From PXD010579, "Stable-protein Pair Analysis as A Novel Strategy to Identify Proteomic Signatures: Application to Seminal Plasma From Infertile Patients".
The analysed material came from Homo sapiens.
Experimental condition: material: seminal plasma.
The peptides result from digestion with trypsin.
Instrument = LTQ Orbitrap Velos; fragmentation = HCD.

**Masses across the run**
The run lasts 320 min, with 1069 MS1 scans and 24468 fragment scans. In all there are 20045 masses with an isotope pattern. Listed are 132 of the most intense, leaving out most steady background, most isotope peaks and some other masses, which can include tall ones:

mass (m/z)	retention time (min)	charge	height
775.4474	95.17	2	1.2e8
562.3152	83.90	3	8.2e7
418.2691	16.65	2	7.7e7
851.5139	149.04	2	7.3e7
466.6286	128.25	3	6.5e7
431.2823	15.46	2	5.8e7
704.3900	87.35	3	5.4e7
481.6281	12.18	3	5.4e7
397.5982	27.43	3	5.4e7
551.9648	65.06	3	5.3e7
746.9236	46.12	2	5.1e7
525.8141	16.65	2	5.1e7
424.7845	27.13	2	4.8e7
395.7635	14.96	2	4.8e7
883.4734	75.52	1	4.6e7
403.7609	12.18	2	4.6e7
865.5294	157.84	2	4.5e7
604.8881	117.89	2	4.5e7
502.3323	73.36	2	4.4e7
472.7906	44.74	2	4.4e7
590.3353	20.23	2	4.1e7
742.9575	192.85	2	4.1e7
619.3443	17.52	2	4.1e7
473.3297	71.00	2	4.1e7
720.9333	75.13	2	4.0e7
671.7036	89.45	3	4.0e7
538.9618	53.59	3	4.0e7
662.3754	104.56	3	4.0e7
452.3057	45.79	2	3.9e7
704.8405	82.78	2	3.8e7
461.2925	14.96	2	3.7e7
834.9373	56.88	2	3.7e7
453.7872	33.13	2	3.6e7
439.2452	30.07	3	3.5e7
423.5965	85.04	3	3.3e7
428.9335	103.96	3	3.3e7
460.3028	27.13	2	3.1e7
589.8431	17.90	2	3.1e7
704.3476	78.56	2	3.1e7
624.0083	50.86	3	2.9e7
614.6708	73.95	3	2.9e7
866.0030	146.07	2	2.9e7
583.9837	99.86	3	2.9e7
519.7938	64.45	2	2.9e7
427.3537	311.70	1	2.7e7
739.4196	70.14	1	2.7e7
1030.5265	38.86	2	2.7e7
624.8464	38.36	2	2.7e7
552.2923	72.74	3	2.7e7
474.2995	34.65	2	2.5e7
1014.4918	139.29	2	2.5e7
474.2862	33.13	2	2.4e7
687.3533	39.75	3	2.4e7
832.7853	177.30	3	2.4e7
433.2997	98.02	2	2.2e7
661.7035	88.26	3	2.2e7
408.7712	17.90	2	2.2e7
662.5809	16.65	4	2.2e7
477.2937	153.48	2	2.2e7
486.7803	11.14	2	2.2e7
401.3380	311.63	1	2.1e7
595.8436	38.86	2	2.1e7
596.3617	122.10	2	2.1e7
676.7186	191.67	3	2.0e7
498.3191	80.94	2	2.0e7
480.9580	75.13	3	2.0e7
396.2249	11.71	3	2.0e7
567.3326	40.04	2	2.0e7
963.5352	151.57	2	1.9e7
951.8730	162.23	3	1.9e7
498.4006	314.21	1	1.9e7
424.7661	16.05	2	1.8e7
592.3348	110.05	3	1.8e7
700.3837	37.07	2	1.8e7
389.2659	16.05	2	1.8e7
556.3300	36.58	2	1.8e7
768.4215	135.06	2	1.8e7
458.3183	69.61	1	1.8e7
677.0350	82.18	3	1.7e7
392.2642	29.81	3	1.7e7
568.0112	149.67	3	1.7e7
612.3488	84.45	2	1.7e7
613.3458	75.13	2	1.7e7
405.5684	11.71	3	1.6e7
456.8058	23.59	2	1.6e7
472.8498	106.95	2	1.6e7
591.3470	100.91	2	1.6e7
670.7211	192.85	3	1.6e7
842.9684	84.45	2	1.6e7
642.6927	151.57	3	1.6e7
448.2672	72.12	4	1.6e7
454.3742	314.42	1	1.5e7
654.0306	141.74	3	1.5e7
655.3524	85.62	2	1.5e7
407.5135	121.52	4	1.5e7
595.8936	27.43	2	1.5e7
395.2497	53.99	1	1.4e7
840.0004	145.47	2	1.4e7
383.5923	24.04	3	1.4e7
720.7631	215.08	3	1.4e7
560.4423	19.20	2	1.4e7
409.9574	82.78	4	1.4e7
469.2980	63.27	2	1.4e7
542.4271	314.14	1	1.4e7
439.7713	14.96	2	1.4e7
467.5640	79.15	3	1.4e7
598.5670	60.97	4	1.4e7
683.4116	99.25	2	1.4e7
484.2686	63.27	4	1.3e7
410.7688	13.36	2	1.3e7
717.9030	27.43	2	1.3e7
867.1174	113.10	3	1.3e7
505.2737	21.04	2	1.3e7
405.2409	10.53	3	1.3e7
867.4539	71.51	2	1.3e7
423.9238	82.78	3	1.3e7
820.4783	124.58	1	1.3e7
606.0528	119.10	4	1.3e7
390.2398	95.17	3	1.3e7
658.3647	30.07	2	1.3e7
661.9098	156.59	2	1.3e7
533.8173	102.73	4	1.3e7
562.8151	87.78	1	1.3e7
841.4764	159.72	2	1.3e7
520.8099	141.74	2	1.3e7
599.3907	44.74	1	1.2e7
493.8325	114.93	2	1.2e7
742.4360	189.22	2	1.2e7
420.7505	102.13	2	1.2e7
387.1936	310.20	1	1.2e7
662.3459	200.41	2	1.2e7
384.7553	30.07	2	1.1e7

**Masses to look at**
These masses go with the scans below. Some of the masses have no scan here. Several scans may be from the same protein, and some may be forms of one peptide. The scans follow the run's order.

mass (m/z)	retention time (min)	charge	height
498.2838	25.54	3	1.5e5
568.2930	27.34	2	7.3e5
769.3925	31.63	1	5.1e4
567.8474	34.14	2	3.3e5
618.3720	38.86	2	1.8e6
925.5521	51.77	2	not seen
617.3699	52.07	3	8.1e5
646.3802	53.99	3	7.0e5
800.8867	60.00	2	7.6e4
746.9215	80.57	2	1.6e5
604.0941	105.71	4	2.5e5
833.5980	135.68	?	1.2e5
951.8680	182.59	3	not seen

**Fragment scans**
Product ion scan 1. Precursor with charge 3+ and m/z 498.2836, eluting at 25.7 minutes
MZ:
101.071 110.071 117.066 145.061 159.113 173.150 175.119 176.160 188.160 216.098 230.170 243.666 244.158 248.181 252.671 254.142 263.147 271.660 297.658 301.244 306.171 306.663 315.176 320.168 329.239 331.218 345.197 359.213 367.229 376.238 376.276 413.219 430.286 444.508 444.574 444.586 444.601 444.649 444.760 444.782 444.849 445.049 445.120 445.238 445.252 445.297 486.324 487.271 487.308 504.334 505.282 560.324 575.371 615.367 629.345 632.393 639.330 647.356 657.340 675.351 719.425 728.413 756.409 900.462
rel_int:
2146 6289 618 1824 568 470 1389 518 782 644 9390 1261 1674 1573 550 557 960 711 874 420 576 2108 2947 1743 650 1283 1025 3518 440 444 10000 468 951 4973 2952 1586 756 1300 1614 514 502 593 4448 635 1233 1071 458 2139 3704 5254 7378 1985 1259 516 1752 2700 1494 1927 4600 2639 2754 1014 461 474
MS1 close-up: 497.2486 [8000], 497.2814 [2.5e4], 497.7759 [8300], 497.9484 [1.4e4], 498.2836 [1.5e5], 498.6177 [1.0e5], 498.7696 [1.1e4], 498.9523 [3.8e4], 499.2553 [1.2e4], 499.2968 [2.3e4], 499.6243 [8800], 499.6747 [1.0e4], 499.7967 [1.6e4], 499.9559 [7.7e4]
ID: [TMT6plex]-EQTSVSGAQK[TMT6plex] (prob. 0.99)
Protein: Semenogelin-1 (SEMG1, P04279)
Labelled peaks: 376.276 -> y1; 230.170 -> tag ion; 504.334 -> y2; 657.340 -> b4-H2O; 487.308 -> y2-NH3; 359.213 -> b1; 719.425 -> y5; 632.393 -> y4; 675.351 -> b4; 101.071 -> imm(Q); 487.271 -> b2; 560.324 -> a3; 647.356 -> a4; 244.158 -> y2-NH3++; 331.218 -> a1; 575.371 -> y3; 216.098 -> int SGA; 252.671 -> y2++; 615.367 -> y4-NH3; 900.462 -> b7-H2O; 756.409 -> b5-H2O; 486.324 -> y2-H2O

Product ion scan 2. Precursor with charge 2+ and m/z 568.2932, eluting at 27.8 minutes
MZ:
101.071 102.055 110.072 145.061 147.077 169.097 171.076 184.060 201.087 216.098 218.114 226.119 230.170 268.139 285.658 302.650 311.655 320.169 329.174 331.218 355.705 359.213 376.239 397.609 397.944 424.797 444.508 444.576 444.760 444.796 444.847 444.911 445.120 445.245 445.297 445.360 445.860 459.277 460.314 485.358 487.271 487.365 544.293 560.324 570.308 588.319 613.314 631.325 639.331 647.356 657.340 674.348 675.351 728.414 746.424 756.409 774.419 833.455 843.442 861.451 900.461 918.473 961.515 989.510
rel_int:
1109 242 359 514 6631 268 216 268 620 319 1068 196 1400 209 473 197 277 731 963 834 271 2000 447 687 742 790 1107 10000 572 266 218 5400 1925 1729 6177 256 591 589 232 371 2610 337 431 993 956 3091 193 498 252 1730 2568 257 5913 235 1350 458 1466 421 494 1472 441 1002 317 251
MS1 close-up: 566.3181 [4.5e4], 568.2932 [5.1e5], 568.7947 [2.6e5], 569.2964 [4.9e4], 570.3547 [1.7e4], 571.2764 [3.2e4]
Against scan 1, the neutral mass is about 357.26 Da lighter. The peaks in common include scan 1's b1, b2 and b4. Moved by the same mass: scan 1's y2 to 147.077 (y1 here), y3 to 218.114 (y2 here).
ID: [TMT6plex]-EQTSVSGAQ (prob. 0.99)
Protein: Semenogelin-1 (SEMG1, P04279)
Labelled peaks: 147.077 -> y1; 675.351 -> b4; 588.319 -> b3; 487.271 -> b2; 657.340 -> b4-H2O; 359.213 -> b1; 647.356 -> a4; 861.451 -> b6; 774.419 -> b5; 230.170 -> tag ion; 746.424 -> a5; 101.071 -> imm(Q); 218.114 -> y2; 918.473 -> b7; 560.324 -> a3; 570.308 -> b3-H2O; 331.218 -> a1; 201.087 -> y2-NH3; 459.277 -> a2; 145.061 -> int SG; 843.442 -> b6-H2O; 756.409 -> b5-H2O; 900.461 -> b7-H2O; 833.455 -> a6; 216.098 -> int SGA; 961.515 -> a8; 989.510 -> b8; 102.055 -> imm(E)

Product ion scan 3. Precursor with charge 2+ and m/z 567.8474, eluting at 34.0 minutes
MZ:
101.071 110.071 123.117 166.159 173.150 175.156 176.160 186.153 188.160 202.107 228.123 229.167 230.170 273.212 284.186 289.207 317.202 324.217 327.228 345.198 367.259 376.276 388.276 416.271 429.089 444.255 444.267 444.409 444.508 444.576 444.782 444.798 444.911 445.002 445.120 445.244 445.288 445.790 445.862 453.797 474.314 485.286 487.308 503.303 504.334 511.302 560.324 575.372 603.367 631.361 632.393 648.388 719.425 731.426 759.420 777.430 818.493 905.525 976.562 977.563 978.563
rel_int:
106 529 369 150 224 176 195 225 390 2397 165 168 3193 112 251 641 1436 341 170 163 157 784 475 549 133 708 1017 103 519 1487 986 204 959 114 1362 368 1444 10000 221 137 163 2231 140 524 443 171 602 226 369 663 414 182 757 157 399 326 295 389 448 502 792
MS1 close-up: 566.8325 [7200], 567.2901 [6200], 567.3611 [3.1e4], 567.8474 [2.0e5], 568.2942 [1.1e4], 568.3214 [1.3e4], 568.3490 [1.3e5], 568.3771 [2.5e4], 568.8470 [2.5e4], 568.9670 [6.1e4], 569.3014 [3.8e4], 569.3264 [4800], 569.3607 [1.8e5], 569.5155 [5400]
Compared with scan 1, this peptide measures about 358.15 Da lighter. The peaks in common include scan 1's y1, y2, y3, y4 and y5. Shifted by that mass: that scan's b4 to 317.202 (b1 here).
ID: [TMT6plex]-SVSGAQK[TMT6plex] (prob. 0.99)
Protein: Semenogelin-1 (SEMG1, P04279)
Labelled peaks: 230.170 -> tag ion; 317.202 -> b1; 376.276 -> y1; 719.425 -> y5; 631.361 -> b5; 289.207 -> a1; 560.324 -> b4; 416.271 -> b2; 503.303 -> b3; 388.276 -> a2; 504.334 -> y2; 632.393 -> y4; 759.420 -> b6; 603.367 -> a5; 818.493 -> y6; 575.372 -> y3; 731.426 -> a6; 487.308 -> y2-NH3; 101.071 -> imm(Q)

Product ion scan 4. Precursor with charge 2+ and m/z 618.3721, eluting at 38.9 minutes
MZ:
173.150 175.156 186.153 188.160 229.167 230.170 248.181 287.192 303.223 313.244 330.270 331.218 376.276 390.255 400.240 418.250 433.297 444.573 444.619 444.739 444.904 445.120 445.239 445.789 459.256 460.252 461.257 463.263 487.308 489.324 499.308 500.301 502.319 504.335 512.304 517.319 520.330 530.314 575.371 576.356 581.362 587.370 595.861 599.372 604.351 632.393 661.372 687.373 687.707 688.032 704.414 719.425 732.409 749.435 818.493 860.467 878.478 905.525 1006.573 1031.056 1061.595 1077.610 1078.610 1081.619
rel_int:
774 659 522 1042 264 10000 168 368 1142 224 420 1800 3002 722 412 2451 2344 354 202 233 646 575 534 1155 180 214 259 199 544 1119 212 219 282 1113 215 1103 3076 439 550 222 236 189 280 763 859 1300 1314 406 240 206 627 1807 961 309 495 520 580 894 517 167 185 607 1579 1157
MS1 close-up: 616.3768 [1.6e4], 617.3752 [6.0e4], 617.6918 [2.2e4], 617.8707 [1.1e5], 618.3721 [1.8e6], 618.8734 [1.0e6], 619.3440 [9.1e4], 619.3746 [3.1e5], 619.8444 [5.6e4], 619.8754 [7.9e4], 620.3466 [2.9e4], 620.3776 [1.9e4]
Relative to scan 3, the neutral mass is about 101.05 Da heavier. Recurring here: scan 3's y1, y2, y3, y4, y5 and y6. Moved by the same mass: that scan's b1 to 418.250 (b2 here), b2 to 517.319 (b3 here), b3 to 604.351 (b4 here), b4 to 661.372 (b5 here), b5 to 732.409 (b6 here).
ID: [TMT6plex]-TSVSGAQK[TMT6plex] (prob. 0.99)
Protein: Semenogelin-1 (SEMG1, P04279)
Labelled peaks: 230.170 -> tag ion; 376.276 -> y1; 418.250 -> b2; 719.425 -> y5; 331.218 -> b1; 661.372 -> b5; 632.393 -> y4; 303.223 -> a1; 489.324 -> a3; 504.335 -> y2; 517.319 -> b3; 732.409 -> b6; 905.525 -> y7; 604.351 -> b4; 390.255 -> a2; 704.414 -> a6; 575.371 -> y3; 487.308 -> y2-NH3; 860.467 -> b7; 818.493 -> y6; 400.240 -> b2-H2O; 576.356 -> a4; 499.308 -> b3-H2O

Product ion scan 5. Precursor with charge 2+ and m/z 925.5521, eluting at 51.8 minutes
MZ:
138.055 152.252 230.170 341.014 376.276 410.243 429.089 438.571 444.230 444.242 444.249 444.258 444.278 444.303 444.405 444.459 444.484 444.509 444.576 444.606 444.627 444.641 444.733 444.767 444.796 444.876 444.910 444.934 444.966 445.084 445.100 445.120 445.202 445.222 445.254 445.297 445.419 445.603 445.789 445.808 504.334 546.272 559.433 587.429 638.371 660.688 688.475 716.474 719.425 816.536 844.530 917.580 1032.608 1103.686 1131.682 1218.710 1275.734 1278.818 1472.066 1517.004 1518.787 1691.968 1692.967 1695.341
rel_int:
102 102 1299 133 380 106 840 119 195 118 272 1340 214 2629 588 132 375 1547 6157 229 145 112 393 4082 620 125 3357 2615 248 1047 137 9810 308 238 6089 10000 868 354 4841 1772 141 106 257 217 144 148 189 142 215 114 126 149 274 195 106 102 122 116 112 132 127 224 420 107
Against scan 1, the neutral mass is about 357.26 Da heavier. Shared peaks include scan 1's y1, y2 and y5. Moved by the same mass: that scan's b1 to 716.474 (b2 here), b2 to 844.530 (b3 here), b4 to 1032.608 (b5 here).
ID: [TMT6plex]-K[TMT6plex]EQTSVSGAQK[TMT6plex] (prob. 0.90)
Protein: Semenogelin-1 (SEMG1, P04279)
Labelled peaks: 444.258 -> y7-H2O++; 230.170 -> tag ion; 376.276 -> y1; 1032.608 -> b5; 559.433 -> a1; 587.429 -> b1; 719.425 -> y5; 1103.686 -> a6; 688.475 -> a2; 638.371 -> b8++; 716.474 -> b2; 504.334 -> y2; 844.530 -> b3; 1275.734 -> b8; 816.536 -> a3; 1131.682 -> b6; 1218.710 -> b7

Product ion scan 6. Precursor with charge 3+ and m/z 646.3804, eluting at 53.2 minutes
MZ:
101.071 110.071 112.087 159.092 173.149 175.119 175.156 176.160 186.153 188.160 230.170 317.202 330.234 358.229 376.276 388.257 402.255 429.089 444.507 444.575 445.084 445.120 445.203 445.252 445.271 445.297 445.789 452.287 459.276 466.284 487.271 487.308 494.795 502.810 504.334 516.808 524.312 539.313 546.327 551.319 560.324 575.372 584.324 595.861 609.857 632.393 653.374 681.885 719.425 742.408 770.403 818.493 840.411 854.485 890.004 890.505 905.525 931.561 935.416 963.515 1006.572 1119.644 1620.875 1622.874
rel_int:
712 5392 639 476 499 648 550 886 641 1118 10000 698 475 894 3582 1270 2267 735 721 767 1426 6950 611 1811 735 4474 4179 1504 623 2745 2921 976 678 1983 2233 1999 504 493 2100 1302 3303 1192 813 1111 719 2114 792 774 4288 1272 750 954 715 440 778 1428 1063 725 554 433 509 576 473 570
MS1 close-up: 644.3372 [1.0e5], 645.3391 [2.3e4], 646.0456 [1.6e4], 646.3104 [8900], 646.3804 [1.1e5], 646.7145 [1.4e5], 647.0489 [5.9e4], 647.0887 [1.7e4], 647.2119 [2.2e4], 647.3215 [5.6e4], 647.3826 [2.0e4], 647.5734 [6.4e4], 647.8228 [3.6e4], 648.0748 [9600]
Compared with scan 5, the neutral mass is about 87.03 Da heavier. The peaks in common include that scan's y1, y2 and y5. Shifted by that mass, divided by the ion's charge: scan 5's b3 to 931.561 (b4 here), b5 to 1119.644 (b6 here), b8++ to 681.885 (b9++ here).
ID: [TMT6plex]-SK[TMT6plex]EQTSVSGAQK[TMT6plex] (prob. 0.99)
Protein: Semenogelin-1 (SEMG1, P04279)
Labelled peaks: 230.170 -> tag ion; 719.425 -> y5; 376.276 -> y1; 560.324 -> b6++; 466.284 -> b4++; 402.255 -> b3++; 504.334 -> y2; 632.393 -> y4; 516.808 -> b5++; 551.319 -> b6-H2O++; 575.372 -> y3; 905.525 -> y7; 487.308 -> y2-NH3; 818.493 -> y6; 653.374 -> b8++; 681.885 -> b9++; 931.561 -> b4; 609.857 -> b7++; 101.071 -> imm(Q); 317.202 -> b1; 1119.644 -> b6; 1006.572 -> y8

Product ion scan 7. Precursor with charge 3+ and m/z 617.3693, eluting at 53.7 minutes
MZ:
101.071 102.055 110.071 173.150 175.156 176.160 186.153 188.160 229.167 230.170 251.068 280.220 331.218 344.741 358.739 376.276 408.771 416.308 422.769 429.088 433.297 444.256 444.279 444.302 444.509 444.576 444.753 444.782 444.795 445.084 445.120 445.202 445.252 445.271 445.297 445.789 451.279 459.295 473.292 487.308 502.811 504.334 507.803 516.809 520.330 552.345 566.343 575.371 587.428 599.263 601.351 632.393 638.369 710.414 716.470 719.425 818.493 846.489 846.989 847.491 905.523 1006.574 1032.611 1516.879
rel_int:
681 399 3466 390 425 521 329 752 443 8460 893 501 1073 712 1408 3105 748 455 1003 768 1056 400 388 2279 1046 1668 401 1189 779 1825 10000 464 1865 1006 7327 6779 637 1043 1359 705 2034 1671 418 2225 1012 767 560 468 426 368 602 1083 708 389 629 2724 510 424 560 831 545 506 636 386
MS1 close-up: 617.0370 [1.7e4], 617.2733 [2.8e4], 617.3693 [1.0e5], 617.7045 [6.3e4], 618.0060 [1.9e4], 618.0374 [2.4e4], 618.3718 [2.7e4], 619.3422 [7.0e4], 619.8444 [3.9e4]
Same neutral mass as scan 5, in a different charge state, but 2 min later. The peaks in common include scan 5's b1, b2, b5, b8++, y1, y2 and y5.
ID: [TMT6plex]-K[TMT6plex]EQTSVSGAQK[TMT6plex] (prob. 0.99)
Protein: Semenogelin-1 (SEMG1, P04279)
Labelled peaks: 230.170 -> tag ion; 376.276 -> y1; 719.425 -> y5; 516.809 -> b5++; 504.334 -> y2; 358.739 -> b2++; 473.292 -> b4++; 632.393 -> y4; 422.769 -> b3++; 638.369 -> b8++; 487.308 -> y2-NH3; 101.071 -> imm(Q); 1032.611 -> b5; 716.470 -> b2; 566.343 -> b6++; 905.523 -> y7; 818.493 -> y6; 1006.574 -> y8; 575.371 -> y3; 587.428 -> b1; 507.803 -> b5-H2O++; 444.753 -> y7-NH3++; 444.256 -> y7-H2O++; 102.055 -> imm(E)

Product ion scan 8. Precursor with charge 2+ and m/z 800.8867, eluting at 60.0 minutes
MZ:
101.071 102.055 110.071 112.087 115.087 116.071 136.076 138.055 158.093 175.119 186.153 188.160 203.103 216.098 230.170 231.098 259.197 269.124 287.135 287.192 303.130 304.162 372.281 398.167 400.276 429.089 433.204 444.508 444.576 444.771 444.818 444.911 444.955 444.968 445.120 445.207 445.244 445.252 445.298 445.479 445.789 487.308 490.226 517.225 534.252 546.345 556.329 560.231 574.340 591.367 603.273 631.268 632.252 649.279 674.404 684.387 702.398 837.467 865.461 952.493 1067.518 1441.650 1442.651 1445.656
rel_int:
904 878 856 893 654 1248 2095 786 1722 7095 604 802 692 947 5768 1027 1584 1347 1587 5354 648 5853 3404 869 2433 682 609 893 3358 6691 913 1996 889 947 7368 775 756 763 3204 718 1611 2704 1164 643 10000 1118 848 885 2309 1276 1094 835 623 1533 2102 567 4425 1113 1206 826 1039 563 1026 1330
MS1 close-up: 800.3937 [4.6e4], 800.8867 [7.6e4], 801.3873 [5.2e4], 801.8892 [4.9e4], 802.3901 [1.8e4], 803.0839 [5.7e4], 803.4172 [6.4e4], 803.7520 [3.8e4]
ID: [TMT6plex]-GISSQYSN[Deamidated]TEER (prob. 0.99)
Protein: Semenogelin-1 (SEMG1, P04279)
Labelled peaks: 534.252 -> y4; 175.119 -> y1; 304.162 -> y2; 230.170 -> tag ion; 287.192 -> b1; 702.398 -> b5; 372.281 -> a2; 487.308 -> b3; 400.276 -> b2; 574.340 -> b4; 674.404 -> a5; 136.076 -> imm(Y); 158.093 -> y1-NH3; 287.135 -> y2-NH3; 259.197 -> a1; 649.279 -> y5; 865.461 -> b6; 546.345 -> a4; 837.467 -> a6; 1067.518 -> b8; 231.098 -> int TE; 216.098 -> int SQ; 101.071 -> imm(Q); 112.087 -> imm(R-NH3); 102.055 -> imm(E); 556.329 -> b4-H2O; 631.268 -> y5-H2O; 952.493 -> b7; 203.103 -> int TE-CO; 303.130 -> int SSQ; 517.225 -> y4-NH3; 632.252 -> y5-NH3; 433.204 -> y3; 684.387 -> b5-H2O

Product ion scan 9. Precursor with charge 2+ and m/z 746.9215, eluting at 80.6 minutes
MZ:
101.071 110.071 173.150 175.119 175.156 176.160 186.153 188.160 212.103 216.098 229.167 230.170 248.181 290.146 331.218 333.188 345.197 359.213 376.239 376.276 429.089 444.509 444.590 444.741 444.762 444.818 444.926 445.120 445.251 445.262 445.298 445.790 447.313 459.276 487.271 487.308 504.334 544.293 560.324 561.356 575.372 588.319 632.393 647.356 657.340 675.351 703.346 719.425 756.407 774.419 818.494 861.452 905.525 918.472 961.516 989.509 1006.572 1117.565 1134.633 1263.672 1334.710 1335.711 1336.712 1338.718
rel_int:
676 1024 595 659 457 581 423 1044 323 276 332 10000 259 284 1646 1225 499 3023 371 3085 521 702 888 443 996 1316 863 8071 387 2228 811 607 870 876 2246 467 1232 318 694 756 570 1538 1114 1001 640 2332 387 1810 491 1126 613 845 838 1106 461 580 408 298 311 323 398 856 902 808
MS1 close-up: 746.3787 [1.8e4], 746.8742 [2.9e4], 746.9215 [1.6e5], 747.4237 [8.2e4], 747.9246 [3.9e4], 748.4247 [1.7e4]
The same neutral mass as scan 1, in a different charge state, but 55 min later. Shared peaks include scan 1's b1, b2, b4, y1, y2, y3, y4 and y5.
ID: [TMT6plex]-EQTSVSGAQK[TMT6plex] (prob. 0.99)
Protein: Semenogelin-1 (SEMG1, P04279)
Labelled peaks: 230.170 -> tag ion; 376.276 -> y1; 359.213 -> b1; 675.351 -> b4; 487.271 -> b2; 719.425 -> y5; 331.218 -> a1; 588.319 -> b3; 504.334 -> y2; 774.419 -> b5; 632.393 -> y4; 918.472 -> b7; 647.356 -> a4; 459.276 -> a2; 861.452 -> b6; 905.525 -> y7; 560.324 -> a3; 101.071 -> imm(Q); 657.340 -> b4-H2O; 818.494 -> y6; 989.509 -> b8; 575.372 -> y3; 756.407 -> b5-H2O; 487.308 -> y2-NH3; 961.516 -> a8; 1006.572 -> y8; 1134.633 -> y9; 1117.565 -> b9; 216.098 -> int SGA

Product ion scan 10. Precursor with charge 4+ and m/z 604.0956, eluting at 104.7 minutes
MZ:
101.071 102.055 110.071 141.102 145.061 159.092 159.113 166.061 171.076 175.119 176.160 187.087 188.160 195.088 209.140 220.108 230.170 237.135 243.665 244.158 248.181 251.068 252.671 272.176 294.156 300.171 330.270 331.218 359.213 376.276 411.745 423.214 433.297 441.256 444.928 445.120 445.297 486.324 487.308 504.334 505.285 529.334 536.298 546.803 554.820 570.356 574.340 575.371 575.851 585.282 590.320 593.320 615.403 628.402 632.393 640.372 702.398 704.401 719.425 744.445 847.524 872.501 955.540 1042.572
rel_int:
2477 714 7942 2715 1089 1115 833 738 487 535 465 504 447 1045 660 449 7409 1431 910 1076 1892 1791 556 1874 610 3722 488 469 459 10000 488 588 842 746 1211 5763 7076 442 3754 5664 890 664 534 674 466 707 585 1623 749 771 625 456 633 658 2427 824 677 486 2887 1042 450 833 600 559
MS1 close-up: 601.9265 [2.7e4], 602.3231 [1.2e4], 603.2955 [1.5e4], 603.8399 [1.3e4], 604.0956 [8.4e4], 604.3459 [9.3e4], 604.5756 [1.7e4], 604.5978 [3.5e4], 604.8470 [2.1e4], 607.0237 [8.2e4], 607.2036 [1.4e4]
Compared with scan 6, this peptide measures about 476.23 Da heavier. The peaks in common include that scan's y1, y2, y3, y4 and y5. Shifted by that mass, divided by the ion's charge: that scan's b3++ to 640.372 (b9++ here), b4++ to 704.401 (b10++ here).
ID: LWVHGLSK[TMT6plex]EQTSVSGAQK[TMT6plex] (prob. 0.99)
Protein: Semenogelin-1 (SEMG1, P04279)
Labelled peaks: 376.276 -> y1; 110.071 -> imm(H); 230.170 -> tag ion; 445.297 -> int SK[TMT6plex]; 504.334 -> y2; 487.308 -> y2-NH3; 300.171 -> b2; 719.425 -> y5; 101.071 -> imm(Q); 632.393 -> y4; 272.176 -> a2; 575.371 -> y3; 237.135 -> int VH; 159.092 -> imm(W); 145.061 -> int SG; 244.158 -> y2-NH3++; 195.088 -> int HG; 640.372 -> b9++; 575.851 -> b8++; 102.055 -> imm(E); 702.398 -> y5-NH3; 209.140 -> int VH-CO; 615.403 -> int GLSK[TMT6plex]; 294.156 -> int VHG; 423.214 -> int WVH; 574.340 -> int SK[TMT6plex]E; 252.671 -> y2++; 536.298 -> b4; 704.401 -> b10++; 593.320 -> b5; 486.324 -> y2-H2O

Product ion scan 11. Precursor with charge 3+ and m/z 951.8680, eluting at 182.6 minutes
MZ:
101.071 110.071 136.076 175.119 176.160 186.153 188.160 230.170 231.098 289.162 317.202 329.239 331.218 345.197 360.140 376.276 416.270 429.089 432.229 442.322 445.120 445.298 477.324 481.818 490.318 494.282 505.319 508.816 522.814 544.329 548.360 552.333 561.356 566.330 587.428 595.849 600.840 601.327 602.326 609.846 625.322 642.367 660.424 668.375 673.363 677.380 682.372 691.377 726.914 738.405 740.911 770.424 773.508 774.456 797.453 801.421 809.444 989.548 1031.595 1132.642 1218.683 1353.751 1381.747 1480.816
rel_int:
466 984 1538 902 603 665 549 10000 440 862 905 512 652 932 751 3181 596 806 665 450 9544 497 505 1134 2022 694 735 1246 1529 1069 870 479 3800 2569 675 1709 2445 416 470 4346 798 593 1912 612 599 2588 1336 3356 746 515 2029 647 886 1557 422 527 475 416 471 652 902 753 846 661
ID: [TMT6plex]-K[TMT6plex]QGGSQSSYVLQTEELVANK[TMT6plex] (prob. 0.99)
Protein: Semenogelin-1 (SEMG1, P04279)
Labelled peaks: 230.170 -> tag ion; 609.846 -> b8++; 561.356 -> y3; 691.377 -> b9++; 376.276 -> y1; 566.330 -> b7++; 600.840 -> b8-H2O++; 740.911 -> b10++; 490.318 -> y2; 660.424 -> y4; 136.076 -> imm(Y); 522.814 -> b6++; 682.372 -> b9-H2O++; 544.329 -> y3-NH3; 1218.683 -> b8; 773.508 -> y5; 1381.747 -> b9; 1353.751 -> a9; 360.140 -> int TEE; 587.428 -> b1; 1480.816 -> b10; 1132.642 -> y8; 1031.595 -> y7; 101.071 -> imm(Q); 231.098 -> int TE; 797.453 -> b11++; 601.327 -> b8-NH3++

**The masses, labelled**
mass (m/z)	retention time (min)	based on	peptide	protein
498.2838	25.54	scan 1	[TMT6plex]-EQTSVSGAQK[TMT6plex]	SEMG1
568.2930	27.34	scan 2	[TMT6plex]-EQTSVSGAQ	SEMG1
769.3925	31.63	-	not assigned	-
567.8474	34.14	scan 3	[TMT6plex]-SVSGAQK[TMT6plex]	SEMG1
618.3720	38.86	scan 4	[TMT6plex]-TSVSGAQK[TMT6plex]	SEMG1
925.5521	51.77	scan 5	[TMT6plex]-K[TMT6plex]EQTSVSGAQK[TMT6plex]	SEMG1
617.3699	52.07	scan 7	[TMT6plex]-K[TMT6plex]EQTSVSGAQK[TMT6plex]	SEMG1
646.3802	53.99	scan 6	[TMT6plex]-SK[TMT6plex]EQTSVSGAQK[TMT6plex]	SEMG1
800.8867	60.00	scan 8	[TMT6plex]-GISSQYSN[Deamidated]TEER	SEMG1
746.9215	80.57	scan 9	[TMT6plex]-EQTSVSGAQK[TMT6plex]	SEMG1
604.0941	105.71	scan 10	LWVHGLSK[TMT6plex]EQTSVSGAQK[TMT6plex]	SEMG1
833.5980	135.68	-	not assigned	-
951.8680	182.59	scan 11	[TMT6plex]-K[TMT6plex]QGGSQSSYVLQTEELVANK[TMT6plex]	SEMG1

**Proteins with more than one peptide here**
- Scans 1, 2, 3, 4, 5, 6, 7, 8, 9, 10 and 11: 9 peptides of Semenogelin-1 (SEMG1, P04279). These scans cover residues 154-183 and 186-205 of its 462 residues.